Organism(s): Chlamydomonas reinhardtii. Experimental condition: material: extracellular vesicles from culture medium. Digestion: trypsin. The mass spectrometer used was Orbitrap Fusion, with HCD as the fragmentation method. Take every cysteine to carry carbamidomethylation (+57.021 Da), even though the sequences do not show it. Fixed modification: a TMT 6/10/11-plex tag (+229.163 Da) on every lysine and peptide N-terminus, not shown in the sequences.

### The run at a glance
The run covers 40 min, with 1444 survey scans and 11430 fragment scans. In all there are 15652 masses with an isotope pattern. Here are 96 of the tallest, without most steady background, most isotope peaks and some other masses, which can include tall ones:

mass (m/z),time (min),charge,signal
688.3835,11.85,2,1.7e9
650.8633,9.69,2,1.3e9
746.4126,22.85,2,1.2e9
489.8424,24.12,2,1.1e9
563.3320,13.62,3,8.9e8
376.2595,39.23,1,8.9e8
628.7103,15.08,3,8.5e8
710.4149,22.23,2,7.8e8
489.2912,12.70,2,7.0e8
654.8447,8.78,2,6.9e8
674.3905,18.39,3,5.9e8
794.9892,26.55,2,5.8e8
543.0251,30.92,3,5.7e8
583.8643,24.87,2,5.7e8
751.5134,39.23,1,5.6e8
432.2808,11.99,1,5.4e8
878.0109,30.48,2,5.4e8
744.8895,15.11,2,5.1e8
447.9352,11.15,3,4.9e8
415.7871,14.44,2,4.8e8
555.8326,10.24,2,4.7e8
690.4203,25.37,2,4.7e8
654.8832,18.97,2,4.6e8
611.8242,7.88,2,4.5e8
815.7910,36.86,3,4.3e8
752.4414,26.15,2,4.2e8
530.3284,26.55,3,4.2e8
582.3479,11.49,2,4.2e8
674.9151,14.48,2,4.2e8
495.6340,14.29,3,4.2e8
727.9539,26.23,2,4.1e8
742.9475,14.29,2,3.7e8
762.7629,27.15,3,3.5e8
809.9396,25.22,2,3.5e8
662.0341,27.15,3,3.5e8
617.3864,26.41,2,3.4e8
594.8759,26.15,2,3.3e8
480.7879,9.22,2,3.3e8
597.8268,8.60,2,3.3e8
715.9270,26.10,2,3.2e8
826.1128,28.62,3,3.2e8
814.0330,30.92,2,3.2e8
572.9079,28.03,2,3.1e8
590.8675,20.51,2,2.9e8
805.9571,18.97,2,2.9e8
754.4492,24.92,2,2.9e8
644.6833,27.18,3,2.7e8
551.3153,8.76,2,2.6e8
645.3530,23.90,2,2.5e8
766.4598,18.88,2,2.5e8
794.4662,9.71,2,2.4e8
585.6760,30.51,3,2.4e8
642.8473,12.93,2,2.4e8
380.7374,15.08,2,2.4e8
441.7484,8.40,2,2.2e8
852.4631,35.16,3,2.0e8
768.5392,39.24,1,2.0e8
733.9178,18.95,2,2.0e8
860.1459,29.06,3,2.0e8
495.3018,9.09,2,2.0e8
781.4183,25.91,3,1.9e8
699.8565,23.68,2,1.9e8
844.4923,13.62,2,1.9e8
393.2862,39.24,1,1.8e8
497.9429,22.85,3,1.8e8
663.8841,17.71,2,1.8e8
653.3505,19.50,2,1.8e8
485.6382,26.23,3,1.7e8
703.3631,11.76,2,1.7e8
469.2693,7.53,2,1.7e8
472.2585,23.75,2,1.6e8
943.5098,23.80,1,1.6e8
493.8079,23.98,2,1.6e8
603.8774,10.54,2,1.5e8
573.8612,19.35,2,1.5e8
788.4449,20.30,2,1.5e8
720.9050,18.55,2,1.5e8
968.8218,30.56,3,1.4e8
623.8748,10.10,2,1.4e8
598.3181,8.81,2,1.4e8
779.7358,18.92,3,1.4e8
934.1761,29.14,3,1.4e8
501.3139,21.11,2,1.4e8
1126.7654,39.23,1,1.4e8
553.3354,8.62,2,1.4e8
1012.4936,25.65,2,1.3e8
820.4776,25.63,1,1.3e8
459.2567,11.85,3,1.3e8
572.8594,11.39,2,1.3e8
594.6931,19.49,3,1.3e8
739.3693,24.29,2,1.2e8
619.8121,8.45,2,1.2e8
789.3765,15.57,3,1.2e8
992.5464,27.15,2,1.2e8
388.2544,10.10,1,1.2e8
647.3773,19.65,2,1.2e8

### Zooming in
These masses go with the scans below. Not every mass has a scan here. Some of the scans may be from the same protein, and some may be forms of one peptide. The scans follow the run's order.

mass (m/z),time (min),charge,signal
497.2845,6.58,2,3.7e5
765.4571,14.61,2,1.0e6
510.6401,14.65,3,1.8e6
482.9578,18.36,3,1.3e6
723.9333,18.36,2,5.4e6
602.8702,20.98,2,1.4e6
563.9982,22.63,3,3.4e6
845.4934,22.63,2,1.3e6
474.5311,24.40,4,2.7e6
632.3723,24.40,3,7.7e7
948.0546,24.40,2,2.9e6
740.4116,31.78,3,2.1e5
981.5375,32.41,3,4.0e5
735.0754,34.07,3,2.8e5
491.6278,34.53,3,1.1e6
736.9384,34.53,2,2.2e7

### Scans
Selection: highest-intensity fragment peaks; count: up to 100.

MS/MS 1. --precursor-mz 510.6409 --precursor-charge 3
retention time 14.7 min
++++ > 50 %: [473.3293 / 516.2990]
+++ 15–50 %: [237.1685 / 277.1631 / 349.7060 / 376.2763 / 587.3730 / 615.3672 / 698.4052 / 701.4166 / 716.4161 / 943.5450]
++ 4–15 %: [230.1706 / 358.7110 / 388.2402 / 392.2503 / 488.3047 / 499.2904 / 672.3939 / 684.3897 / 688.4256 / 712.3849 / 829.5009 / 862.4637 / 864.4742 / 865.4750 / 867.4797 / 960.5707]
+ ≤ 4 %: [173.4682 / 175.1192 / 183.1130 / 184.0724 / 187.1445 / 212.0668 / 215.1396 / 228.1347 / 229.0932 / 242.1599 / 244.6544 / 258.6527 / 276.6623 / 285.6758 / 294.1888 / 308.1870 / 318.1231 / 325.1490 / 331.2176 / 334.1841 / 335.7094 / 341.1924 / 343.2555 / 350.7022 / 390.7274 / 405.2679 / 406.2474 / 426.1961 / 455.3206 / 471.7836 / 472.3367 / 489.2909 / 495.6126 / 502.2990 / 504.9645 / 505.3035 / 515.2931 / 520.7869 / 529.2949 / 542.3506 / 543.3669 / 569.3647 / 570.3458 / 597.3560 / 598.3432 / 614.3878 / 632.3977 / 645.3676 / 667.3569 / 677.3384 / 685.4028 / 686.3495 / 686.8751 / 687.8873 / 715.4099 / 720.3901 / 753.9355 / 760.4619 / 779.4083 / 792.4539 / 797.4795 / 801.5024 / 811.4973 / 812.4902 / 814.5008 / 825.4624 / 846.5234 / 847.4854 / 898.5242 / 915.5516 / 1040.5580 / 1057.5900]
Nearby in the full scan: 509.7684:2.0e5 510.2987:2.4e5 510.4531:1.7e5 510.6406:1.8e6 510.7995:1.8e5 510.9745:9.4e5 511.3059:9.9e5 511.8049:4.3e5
Rank 1: TGQVTLNNPK (confident)
Identified fragments:
y_1	376.2763
y_2	473.3293
y_2 2+	237.1685
y_3	587.3730
y_3 2+	294.1888
y_4	701.4166
y_5	814.5008
y_6	915.5516
b_1	331.2176
b_2	388.2402
b_3	516.2990
b_4	615.3672
b_5	716.4161
b_6	829.5009
b_7	943.5450
b_8	1057.5900
y_2-H2O	455.3206
y_3-H2O	569.3647
y_3-NH3	570.3458
y_3-NH3 2+	285.6758
y_4-NH3	684.3897
y_5-NH3	797.4795
y_6-NH3	898.5242
b_4-H2O	597.3560
b_4-NH3	598.3432
b_5-H2O	698.4052
b_6-H2O	811.4973
b_8-NH3	1040.5580
a_3	488.3047
a_5	688.4256
a_6	801.5024
precursor-NH3 3+	504.9645
internal TL-CO	187.1445
internal TL	215.1396
internal QV	228.1347
internal NN	229.0932
intact tag	230.1706
precursor-NH3 3+ isotope	505.3035

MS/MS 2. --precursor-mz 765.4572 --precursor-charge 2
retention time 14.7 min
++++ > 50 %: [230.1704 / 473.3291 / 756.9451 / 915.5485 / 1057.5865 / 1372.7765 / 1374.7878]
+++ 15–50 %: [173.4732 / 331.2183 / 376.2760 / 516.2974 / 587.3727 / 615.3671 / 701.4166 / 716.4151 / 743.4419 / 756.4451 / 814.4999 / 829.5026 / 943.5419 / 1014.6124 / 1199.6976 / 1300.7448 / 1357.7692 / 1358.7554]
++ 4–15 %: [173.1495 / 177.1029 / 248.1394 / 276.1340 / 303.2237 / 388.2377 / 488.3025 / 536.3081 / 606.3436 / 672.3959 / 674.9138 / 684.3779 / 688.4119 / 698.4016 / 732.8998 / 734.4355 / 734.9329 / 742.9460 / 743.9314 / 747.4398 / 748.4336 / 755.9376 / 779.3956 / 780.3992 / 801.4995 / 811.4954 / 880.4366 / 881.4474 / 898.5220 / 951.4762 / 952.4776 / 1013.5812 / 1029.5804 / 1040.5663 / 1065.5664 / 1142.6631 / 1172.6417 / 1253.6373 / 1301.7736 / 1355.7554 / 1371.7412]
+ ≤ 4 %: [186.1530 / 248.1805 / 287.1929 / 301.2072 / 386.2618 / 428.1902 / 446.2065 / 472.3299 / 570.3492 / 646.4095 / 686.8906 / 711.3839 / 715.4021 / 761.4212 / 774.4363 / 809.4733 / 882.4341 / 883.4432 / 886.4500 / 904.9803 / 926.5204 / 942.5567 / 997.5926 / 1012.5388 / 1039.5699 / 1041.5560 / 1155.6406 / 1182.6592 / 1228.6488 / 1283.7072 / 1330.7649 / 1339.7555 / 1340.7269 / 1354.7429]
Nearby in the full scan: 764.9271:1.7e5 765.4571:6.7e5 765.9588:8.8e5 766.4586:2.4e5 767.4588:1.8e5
The same neutral mass as scan 1, in a different charge state and at about the same time. The peaks in common include that scan's b_7, b_8, y_1, y_2, y_3, y_4, y_5 and y_6.
Rank 1: TGQVTLNNPK (confident)
Identified fragments:
y_1	376.2760
y_2	473.3291
y_3	587.3727
y_4	701.4166
y_5	814.4999
y_6	915.5485
y_7	1014.6124
y_9	1199.6976
b_1	331.2183
b_2	388.2377
b_3	516.2974
b_4	615.3671
b_5	716.4151
b_6	829.5026
b_7	943.5419
b_8	1057.5865
y_3-NH3	570.3492
y_6-NH3	898.5220
y_7-NH3	997.5926
y_9-NH3	1182.6592
b_5-H2O	698.4016
b_6-H2O	811.4954
b_7-NH3	926.5204
b_8-H2O	1039.5699
b_8-NH3	1040.5663
a_1	303.2237
a_3	488.3025
a_6	801.4995
precursor-H2O 2+	756.4451
precursor-NH3 2+	756.9451
intact tag	230.1704

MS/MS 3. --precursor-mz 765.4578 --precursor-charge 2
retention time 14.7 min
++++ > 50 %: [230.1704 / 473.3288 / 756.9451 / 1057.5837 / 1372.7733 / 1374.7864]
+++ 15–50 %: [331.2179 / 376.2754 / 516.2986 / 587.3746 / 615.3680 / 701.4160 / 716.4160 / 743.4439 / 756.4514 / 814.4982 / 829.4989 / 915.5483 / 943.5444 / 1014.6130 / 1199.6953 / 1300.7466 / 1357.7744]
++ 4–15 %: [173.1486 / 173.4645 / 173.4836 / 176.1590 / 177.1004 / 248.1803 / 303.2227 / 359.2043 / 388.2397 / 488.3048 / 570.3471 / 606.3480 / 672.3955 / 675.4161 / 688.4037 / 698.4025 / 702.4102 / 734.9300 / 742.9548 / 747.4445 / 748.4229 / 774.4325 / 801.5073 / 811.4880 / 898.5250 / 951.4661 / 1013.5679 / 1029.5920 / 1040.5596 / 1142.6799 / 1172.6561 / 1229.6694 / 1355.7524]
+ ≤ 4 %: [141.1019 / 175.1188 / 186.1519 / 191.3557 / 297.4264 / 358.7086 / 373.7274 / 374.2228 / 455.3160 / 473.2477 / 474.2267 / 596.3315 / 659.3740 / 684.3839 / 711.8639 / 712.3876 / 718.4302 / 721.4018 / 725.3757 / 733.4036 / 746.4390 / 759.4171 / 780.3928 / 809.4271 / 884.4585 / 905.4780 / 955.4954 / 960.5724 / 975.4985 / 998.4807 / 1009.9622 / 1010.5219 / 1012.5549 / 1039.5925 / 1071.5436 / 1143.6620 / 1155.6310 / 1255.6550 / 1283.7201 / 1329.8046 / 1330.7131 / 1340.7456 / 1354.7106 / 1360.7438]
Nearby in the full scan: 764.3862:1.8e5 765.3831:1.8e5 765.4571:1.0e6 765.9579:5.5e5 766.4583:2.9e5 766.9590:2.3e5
The same neutral mass as scan 1, in a different charge state and at about the same time. Recurring here: scan 1's b_7, b_8, y_1, y_2, y_3, y_4, y_5 and y_6.
Rank 1: TGQVTLNNPK (confident)
Identified fragments:
y_1	376.2754
y_2	473.3288
y_3	587.3746
y_4	701.4160
y_5	814.4982
y_6	915.5483
y_7	1014.6130
y_8	1142.6799
y_9	1199.6953
b_1	331.2179
b_2	388.2397
b_3	516.2986
b_4	615.3680
b_5	716.4160
b_6	829.4989
b_7	943.5444
b_8	1057.5837
y_2-H2O	455.3160
y_3-NH3	570.3471
y_4-NH3	684.3839
y_6-NH3	898.5250
b_5-H2O	698.4025
b_6-H2O	811.4880
b_8-NH3	1040.5596
a_1	303.2227
a_3	488.3048
a_6	801.5073
a_8	1029.5920
precursor-H2O 2+	756.4514
precursor-NH3 2+	756.9451
intact tag	230.1704

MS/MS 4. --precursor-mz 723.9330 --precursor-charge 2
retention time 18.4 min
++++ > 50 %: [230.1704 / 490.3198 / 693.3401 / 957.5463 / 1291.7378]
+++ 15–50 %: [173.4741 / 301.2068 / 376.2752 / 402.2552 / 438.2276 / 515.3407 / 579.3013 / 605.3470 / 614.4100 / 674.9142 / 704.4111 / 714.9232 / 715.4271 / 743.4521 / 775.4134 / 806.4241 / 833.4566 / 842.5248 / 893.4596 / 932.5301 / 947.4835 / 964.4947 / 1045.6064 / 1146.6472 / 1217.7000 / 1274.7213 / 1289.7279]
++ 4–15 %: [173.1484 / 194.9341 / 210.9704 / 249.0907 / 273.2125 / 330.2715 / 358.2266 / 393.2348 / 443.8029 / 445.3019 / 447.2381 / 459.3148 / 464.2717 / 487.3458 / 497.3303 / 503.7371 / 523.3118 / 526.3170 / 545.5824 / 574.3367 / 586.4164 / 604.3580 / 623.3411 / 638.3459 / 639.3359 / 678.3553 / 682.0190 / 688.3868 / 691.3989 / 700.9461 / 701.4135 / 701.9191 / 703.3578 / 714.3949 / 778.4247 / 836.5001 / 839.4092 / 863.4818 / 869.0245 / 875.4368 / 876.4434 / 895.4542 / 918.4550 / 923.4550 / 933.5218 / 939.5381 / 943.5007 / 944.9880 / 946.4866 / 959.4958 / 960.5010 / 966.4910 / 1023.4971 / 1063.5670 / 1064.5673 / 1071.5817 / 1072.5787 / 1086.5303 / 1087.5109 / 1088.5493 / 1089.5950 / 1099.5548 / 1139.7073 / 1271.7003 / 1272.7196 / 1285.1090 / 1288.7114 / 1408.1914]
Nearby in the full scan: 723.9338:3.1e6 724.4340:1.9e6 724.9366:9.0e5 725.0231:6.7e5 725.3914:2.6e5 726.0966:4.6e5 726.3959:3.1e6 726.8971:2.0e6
Rank 1: ATIVEVDNK (confident)
Identified fragments:
y_1	376.2752
y_2	490.3198
y_3	605.3470
y_4	704.4111
y_5	833.4566
y_6	932.5301
y_7	1045.6064
y_7 2+	523.3118
y_8	1146.6472
b_1	301.2068
b_2	402.2552
b_3	515.3407
b_4	614.4100
b_5	743.4521
b_6	842.5248
b_7	957.5463
b_8	1071.5817
b_3-H2O	497.3303
b_7-H2O	939.5381
a_1	273.2125
a_3	487.3458
a_4	586.4164
precursor-H2O 2+	714.9232
precursor-NH3 2+	715.4271
intact tag	230.1704

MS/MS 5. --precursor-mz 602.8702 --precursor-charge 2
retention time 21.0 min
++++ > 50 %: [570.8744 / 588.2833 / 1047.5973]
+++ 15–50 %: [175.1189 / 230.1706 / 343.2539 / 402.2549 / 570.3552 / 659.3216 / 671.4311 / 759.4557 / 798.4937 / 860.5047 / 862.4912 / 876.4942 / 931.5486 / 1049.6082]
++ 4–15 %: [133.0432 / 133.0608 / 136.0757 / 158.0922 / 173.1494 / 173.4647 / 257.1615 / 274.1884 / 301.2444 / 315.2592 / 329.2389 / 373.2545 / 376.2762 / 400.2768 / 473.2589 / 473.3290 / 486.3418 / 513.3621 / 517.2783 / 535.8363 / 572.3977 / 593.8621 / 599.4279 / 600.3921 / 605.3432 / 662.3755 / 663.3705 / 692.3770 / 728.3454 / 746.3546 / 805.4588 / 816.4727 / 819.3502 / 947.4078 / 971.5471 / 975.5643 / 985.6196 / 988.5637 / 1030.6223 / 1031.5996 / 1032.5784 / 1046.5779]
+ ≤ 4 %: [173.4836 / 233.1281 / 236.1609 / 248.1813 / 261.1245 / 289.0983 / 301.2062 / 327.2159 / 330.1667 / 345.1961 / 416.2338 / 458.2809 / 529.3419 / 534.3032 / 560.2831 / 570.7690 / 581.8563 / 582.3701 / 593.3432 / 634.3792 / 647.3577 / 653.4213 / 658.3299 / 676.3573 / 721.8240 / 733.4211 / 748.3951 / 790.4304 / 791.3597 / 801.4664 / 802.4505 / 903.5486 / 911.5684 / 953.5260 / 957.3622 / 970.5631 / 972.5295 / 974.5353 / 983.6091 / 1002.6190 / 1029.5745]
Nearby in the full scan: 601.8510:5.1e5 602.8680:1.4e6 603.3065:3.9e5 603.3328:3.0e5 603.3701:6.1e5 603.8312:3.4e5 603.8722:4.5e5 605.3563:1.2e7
Rank 1: VALSAPYVR (probable)
Identified fragments:
y_1	175.1189
y_2	274.1884
y_4	534.3032
y_5	605.3432
y_6	692.3770
y_7	805.4588
y_8	876.4942
b_1	329.2389
b_2	400.2768
b_3	513.3621
b_4	600.3921
b_5	671.4311
b_7	931.5486
b_8	1030.6223
y_1-NH3	158.0922
y_2-NH3	257.1615
y_4-NH3	517.2783
b_5-H2O	653.4213
a_1	301.2444
a_4	572.3977
a_7	903.5486
a_8	1002.6190
precursor-H2O 2+	593.8621
Imm-Y	136.0757
intact tag	230.1706

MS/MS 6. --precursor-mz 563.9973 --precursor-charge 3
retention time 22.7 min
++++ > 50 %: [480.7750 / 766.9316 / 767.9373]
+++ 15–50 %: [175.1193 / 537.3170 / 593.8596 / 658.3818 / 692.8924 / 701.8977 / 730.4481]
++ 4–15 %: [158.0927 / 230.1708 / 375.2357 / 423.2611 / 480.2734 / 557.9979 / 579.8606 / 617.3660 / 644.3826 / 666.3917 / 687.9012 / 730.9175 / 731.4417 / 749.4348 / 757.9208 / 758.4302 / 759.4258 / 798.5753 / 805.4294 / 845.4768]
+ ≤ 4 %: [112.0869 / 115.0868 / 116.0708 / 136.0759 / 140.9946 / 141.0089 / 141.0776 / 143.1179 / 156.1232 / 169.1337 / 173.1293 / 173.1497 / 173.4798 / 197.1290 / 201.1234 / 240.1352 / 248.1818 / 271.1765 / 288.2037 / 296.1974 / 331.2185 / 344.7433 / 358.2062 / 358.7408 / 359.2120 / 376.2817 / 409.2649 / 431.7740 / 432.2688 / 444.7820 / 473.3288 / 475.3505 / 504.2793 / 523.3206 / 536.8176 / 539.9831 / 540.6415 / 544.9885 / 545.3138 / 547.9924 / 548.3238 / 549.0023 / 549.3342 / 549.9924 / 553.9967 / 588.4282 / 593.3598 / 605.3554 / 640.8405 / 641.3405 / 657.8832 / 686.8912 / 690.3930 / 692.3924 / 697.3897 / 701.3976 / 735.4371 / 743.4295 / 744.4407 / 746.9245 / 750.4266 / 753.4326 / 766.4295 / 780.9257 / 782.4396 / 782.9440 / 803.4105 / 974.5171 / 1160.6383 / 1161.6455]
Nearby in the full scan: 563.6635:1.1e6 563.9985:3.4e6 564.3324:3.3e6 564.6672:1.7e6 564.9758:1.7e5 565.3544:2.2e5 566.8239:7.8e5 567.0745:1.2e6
Rank 1: EKEDLLESIR (confident)
Identified fragments:
y_1	175.1193
y_2	288.2037
y_3	375.2357
y_4	504.2793
y_5	617.3660
y_6	730.4481
y_7	845.4768
y_8	974.5171
y_9 2+	666.3917
b_1	359.2120
b_2 2+	358.7408
b_3 2+	423.2611
b_4 2+	480.7750
b_5 2+	537.3170
b_6 2+	593.8596
b_7 2+	658.3818
b_8 2+	701.8977
y_1-NH3	158.0927
y_2-NH3	271.1765
y_3-NH3	358.2062
y_9-NH3 2+	657.8832
b_8-H2O 2+	692.8924
b_9-H2O 2+	749.4348
a_1	331.2185
precursor-H2O 3+	557.9979
internal SI-CO	173.1293
internal SI	201.1234
Imm-R-NH3	112.0869
intact tag	230.1708

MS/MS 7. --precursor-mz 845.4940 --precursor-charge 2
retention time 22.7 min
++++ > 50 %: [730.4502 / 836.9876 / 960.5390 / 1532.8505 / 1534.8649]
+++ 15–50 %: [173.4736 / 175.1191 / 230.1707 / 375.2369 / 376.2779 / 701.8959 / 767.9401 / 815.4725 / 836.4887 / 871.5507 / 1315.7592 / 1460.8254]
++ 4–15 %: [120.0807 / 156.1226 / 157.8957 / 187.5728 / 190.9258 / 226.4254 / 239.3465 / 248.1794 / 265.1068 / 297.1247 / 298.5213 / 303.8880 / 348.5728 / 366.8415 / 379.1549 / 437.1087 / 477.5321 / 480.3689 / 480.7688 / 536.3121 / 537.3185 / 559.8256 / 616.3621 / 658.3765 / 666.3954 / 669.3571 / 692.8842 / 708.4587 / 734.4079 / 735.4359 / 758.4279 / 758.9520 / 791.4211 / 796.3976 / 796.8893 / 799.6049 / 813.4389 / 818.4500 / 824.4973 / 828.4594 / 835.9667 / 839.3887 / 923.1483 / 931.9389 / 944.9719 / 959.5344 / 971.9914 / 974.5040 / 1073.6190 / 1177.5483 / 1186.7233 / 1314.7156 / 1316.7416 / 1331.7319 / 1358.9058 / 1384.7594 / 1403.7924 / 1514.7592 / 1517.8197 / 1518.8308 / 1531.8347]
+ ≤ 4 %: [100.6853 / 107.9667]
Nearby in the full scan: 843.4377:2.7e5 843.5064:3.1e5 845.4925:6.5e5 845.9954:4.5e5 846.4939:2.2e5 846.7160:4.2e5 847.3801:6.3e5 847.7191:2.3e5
The same neutral mass as scan 6, in a different charge state and at about the same time. Recurring here: scan 6's b_5 2+, b_7 2+, b_8 2+, y_1, y_3, y_6, y_8 and y_9 2+.
Rank 1: EKEDLLESIR (confident)
Identified fragments:
y_1	175.1191
y_3	375.2369
y_6	730.4502
y_8	974.5040
y_9 2+	666.3954
b_4	960.5390
b_5	1073.6190
b_5 2+	537.3185
b_6	1186.7233
b_7	1315.7592
b_7 2+	658.3765
b_8 2+	701.8959
b_9 2+	758.4279
y_7-NH3	828.4594
b_8-H2O	1384.7594
b_8-H2O 2+	692.8842
precursor-H2O 2+	836.4887
precursor-NH3 2+	836.9876
intact tag	230.1707

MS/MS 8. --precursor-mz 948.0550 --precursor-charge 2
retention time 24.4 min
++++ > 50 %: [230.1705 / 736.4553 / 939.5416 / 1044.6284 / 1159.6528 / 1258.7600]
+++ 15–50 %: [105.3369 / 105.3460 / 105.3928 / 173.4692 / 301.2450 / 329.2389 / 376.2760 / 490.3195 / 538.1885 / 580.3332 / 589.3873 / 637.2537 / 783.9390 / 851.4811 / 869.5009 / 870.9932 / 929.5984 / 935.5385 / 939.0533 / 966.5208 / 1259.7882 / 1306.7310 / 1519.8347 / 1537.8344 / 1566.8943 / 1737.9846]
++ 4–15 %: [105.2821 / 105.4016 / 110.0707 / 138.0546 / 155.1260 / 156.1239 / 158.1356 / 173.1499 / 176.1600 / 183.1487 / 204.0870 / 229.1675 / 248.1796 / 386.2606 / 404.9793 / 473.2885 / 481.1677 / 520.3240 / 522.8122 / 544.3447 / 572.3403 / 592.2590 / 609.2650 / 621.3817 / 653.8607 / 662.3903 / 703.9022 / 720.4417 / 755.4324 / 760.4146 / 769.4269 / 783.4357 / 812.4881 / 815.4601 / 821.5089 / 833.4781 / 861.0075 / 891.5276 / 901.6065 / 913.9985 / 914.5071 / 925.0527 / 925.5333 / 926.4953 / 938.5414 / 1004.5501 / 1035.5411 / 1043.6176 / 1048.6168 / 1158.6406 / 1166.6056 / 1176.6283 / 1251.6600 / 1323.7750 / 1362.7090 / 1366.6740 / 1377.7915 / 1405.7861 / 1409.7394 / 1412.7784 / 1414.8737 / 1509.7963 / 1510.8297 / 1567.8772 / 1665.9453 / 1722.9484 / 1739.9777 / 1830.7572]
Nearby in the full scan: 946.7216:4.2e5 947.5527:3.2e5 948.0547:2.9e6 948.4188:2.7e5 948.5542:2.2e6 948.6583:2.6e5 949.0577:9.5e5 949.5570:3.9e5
Rank 1: VGWKDDFVNK (confident)
Identified fragments:
y_1	376.2760
y_2	490.3195
y_3	589.3873
y_4	736.4553
y_5	851.4811
y_6	966.5208
y_7	1323.7750
y_7 2+	662.3903
y_8 2+	755.4324
y_9	1566.8943
y_9 2+	783.9390
b_1	329.2389
b_2	386.2606
b_3	572.3403
b_4	929.5984
b_5	1044.6284
b_5 2+	522.8122
b_6	1159.6528
b_6 2+	580.3332
b_7	1306.7310
b_7 2+	653.8607
b_8	1405.7861
b_9	1519.8347
b_9 2+	760.4146
y_2-NH3	473.2885
y_5-H2O	833.4781
a_1	301.2450
a_3	544.3447
a_4	901.6065
a_8	1377.7915
precursor-H2O 2+	939.0533
precursor-NH3 2+	939.5416
intact tag	230.1705

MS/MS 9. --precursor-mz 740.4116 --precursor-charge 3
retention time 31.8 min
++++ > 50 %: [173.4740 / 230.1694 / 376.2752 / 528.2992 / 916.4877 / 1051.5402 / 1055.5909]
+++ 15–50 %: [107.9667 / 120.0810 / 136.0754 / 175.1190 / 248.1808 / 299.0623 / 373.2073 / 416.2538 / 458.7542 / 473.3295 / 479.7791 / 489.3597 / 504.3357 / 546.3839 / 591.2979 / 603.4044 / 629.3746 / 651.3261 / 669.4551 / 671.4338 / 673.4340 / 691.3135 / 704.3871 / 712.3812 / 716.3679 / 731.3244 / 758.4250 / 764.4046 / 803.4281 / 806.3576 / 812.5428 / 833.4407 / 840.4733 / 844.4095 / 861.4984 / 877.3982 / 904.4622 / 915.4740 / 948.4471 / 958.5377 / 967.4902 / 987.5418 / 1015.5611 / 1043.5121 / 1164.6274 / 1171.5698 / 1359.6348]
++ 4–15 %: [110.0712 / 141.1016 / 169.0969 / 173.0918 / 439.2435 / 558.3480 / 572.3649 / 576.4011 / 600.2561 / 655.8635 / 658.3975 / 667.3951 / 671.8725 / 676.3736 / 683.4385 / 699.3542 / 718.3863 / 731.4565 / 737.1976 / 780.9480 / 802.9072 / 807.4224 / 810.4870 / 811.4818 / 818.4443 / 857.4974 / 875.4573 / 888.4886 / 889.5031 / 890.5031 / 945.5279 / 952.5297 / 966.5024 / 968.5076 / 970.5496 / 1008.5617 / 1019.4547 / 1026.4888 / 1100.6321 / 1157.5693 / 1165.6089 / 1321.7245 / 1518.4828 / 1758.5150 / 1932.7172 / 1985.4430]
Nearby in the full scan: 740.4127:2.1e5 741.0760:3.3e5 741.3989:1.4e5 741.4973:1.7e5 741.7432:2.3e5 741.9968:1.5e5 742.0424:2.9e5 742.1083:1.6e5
Rank 1: DM[Oxidation]VIEAFIPPEEVQK (probable)
Identified fragments:
y_1	376.2752
y_2	504.3357
y_3	603.4044
y_5	861.4984
y_6	958.5377
y_6 2+	479.7791
y_7	1055.5909
y_7 2+	528.2992
y_11 2+	758.4250
b_3	591.2979
b_4	704.3871
b_5	833.4407
b_6	904.4622
b_7	1051.5402
b_8	1164.6274
b_6-CH4SO	840.4733
b_7-CH4SO	987.5418
Imm-F	120.0810
intact tag	230.1694

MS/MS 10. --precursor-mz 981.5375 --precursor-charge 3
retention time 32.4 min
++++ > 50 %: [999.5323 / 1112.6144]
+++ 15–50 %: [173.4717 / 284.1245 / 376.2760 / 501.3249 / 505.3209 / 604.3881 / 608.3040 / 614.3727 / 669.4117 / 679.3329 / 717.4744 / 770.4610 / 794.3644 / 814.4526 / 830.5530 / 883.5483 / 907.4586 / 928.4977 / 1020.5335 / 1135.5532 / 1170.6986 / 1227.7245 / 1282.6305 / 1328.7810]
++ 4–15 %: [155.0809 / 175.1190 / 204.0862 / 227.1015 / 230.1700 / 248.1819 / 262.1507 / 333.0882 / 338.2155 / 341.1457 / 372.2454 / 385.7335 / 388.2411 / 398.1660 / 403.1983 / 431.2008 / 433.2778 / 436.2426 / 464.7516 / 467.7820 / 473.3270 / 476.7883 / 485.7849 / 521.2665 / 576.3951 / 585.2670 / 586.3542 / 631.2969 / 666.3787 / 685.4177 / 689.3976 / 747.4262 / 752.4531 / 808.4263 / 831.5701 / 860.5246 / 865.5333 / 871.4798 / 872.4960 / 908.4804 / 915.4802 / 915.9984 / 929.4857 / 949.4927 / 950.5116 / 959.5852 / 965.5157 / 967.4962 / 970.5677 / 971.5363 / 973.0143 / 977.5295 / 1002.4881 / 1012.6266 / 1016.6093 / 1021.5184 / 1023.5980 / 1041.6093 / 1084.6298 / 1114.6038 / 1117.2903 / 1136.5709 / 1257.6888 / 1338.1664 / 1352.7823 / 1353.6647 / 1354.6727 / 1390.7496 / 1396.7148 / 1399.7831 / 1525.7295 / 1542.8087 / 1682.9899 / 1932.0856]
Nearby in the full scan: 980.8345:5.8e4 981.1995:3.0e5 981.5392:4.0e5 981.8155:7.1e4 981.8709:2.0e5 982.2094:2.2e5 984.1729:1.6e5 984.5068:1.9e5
Rank 1: AALEAEGGALPEGFATGPGGEIIVEK picked at isotope +1 (confident)
Identified fragments:
y_1	376.2760
y_2	505.3209
y_3	604.3881
y_4	717.4744
y_5	830.5530
y_6	959.5852
y_7	1016.6093
y_9	1170.6986
y_10	1227.7245
y_11	1328.7810
y_12	1399.7831
b_2	372.2454
b_4	614.3727
b_5	685.4177
b_6	814.4526
b_7	871.4798
b_8	928.4977
b_9	999.5323
b_10	1112.6144
b_14	1542.8087
a_9	971.5363
a_10	1084.6298
internal PEG	284.1245
internal PGGE	341.1457
intact tag	230.1700

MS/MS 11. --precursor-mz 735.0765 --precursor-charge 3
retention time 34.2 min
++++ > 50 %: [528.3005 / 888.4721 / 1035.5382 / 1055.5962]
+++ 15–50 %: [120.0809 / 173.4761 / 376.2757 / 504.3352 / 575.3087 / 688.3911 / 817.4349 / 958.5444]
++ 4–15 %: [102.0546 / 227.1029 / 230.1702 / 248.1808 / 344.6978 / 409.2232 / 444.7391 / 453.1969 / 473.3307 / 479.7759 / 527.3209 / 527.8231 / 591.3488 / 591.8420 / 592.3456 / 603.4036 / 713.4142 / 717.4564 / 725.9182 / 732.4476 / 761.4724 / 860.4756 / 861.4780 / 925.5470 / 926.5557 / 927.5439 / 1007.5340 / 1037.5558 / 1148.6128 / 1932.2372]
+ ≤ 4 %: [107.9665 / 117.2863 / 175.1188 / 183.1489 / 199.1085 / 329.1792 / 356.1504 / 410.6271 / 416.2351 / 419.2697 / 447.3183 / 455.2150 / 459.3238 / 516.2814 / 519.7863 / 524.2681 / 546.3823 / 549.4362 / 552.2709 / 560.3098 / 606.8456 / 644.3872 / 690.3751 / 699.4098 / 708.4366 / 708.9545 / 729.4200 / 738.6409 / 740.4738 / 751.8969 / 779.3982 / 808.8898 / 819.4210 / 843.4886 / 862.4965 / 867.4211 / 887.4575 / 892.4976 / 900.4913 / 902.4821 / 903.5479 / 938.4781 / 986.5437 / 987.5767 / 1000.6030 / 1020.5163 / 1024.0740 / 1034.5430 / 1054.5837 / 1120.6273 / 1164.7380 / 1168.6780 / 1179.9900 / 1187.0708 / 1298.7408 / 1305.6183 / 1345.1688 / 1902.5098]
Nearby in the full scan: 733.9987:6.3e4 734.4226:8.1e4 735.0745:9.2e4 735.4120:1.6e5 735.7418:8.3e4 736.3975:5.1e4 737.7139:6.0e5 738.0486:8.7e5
Against scan 9, this peptide measures about 16.01 Da lighter. Shared peaks include that scan's y_1, y_2, y_3, y_6, y_6 2+, y_7 and y_7 2+. Moved by the same mass: scan 9's b_4 to 688.3911, b_5 to 817.4349, b_6 to 888.4721, b_7 to 1035.5382, b_8 to 1148.6128.
Rank 1: DMVIEAFIPPEEVQK (confident)
Identified fragments:
y_1	376.2757
y_2	504.3352
y_3	603.4036
y_4	732.4476
y_6	958.5444
y_6 2+	479.7759
y_7	1055.5962
y_7 2+	528.3005
y_8	1168.6780
b_3	575.3087
b_4	688.3911
b_5	817.4349
b_6	888.4721
b_7	1035.5382
b_8	1148.6128
y_7-NH3 2+	519.7863
a_6	860.4756
a_8	1120.6273
internal PE-CO	199.1085
internal PE	227.1029
internal PPEE	453.1969
internal PEEV	455.2150
internal PPEEV	552.2709
Imm-E	102.0546
Imm-F	120.0809
intact tag	230.1702

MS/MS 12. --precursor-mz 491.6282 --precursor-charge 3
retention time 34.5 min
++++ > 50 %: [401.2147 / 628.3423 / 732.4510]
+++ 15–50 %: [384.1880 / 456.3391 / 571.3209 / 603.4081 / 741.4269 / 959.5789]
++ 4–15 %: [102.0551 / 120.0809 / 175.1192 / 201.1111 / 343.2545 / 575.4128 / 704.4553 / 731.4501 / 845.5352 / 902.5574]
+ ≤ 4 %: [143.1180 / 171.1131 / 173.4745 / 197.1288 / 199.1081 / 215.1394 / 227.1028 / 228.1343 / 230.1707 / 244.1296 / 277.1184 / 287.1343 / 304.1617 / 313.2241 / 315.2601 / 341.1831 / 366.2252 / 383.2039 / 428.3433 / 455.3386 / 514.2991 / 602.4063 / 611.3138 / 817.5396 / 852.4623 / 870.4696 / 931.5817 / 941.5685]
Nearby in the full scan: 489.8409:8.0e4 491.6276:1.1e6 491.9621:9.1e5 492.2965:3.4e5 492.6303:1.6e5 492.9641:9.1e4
Rank 1: LLFELGGIPER (confident)
Identified fragments:
y_1	175.1192
y_2	304.1617
y_3	401.2147
y_3 2+	201.1111
y_4	514.2991
y_5	571.3209
y_6	628.3423
y_7	741.4269
y_8	870.4696
b_1	343.2545
b_2	456.3391
b_3	603.4081
b_4	732.4510
b_5	845.5352
b_6	902.5574
b_7	959.5789
y_2-NH3	287.1343
y_3-H2O	383.2039
y_3-NH3	384.1880
y_6-NH3	611.3138
y_8-H2O	852.4623
b_7-H2O	941.5685
a_1	315.2601
a_2	428.3433
a_3	575.4128
a_4	704.4553
a_5	817.5396
a_7	931.5817
internal LG-CO	143.1180
internal LG	171.1131
internal PE-CO	199.1081
internal PE	227.1028
internal LGG	228.1343
internal FE	277.1184
Imm-E	102.0551
Imm-F	120.0809
intact tag	230.1707

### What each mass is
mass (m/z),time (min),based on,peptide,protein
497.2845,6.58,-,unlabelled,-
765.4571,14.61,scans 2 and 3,TGQVTLNNPK,FLA8
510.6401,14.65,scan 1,TGQVTLNNPK,FLA8
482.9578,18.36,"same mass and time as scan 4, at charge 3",ATIVEVDNK,FLA8
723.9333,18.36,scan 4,ATIVEVDNK,FLA8
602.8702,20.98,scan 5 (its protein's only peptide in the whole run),VALSAPYVR,Diacylglycerol kinase (A0A2K3DJB5) (rests on one peptide)
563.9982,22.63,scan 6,EKEDLLESIR,FLA8
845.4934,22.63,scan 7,EKEDLLESIR,FLA8
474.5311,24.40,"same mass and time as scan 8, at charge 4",VGWKDDFVNK,"Elongation factor Tu, chloroplastic (A0A2K3D3E1)"
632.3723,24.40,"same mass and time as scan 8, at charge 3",VGWKDDFVNK,"Elongation factor Tu, chloroplastic (A0A2K3D3E1)"
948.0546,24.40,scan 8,VGWKDDFVNK,"Elongation factor Tu, chloroplastic (A0A2K3D3E1)"
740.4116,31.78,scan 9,DM[Oxidation]VIEAFIPPEEVQK,FLA8
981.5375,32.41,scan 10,AALEAEGGALPEGFATGPGGEIIVEK picked at isotope +1,FLA8
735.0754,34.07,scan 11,DMVIEAFIPPEEVQK,FLA8
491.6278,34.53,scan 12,LLFELGGIPER,"Elongation factor Tu, chloroplastic (A0A2K3D3E1)"
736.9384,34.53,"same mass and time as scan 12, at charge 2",LLFELGGIPER,"Elongation factor Tu, chloroplastic (A0A2K3D3E1)"

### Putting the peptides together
- Scans 1, 2, 3, 4, 6, 7, 9, 10 and 11: 5 peptides of Kinesin-like protein (FLA8, A7LGV1). These scans cover residues 27-45, 363-388, 593-602 and 612-626 of its 768 residues.
- Scans 8 and 12: 2 peptides of Elongation factor Tu, chloroplastic (CHLRE_12g498600v5, A0A2K3D3E1). These scans cover residues 66-76 and 227-236 of its 502 residues.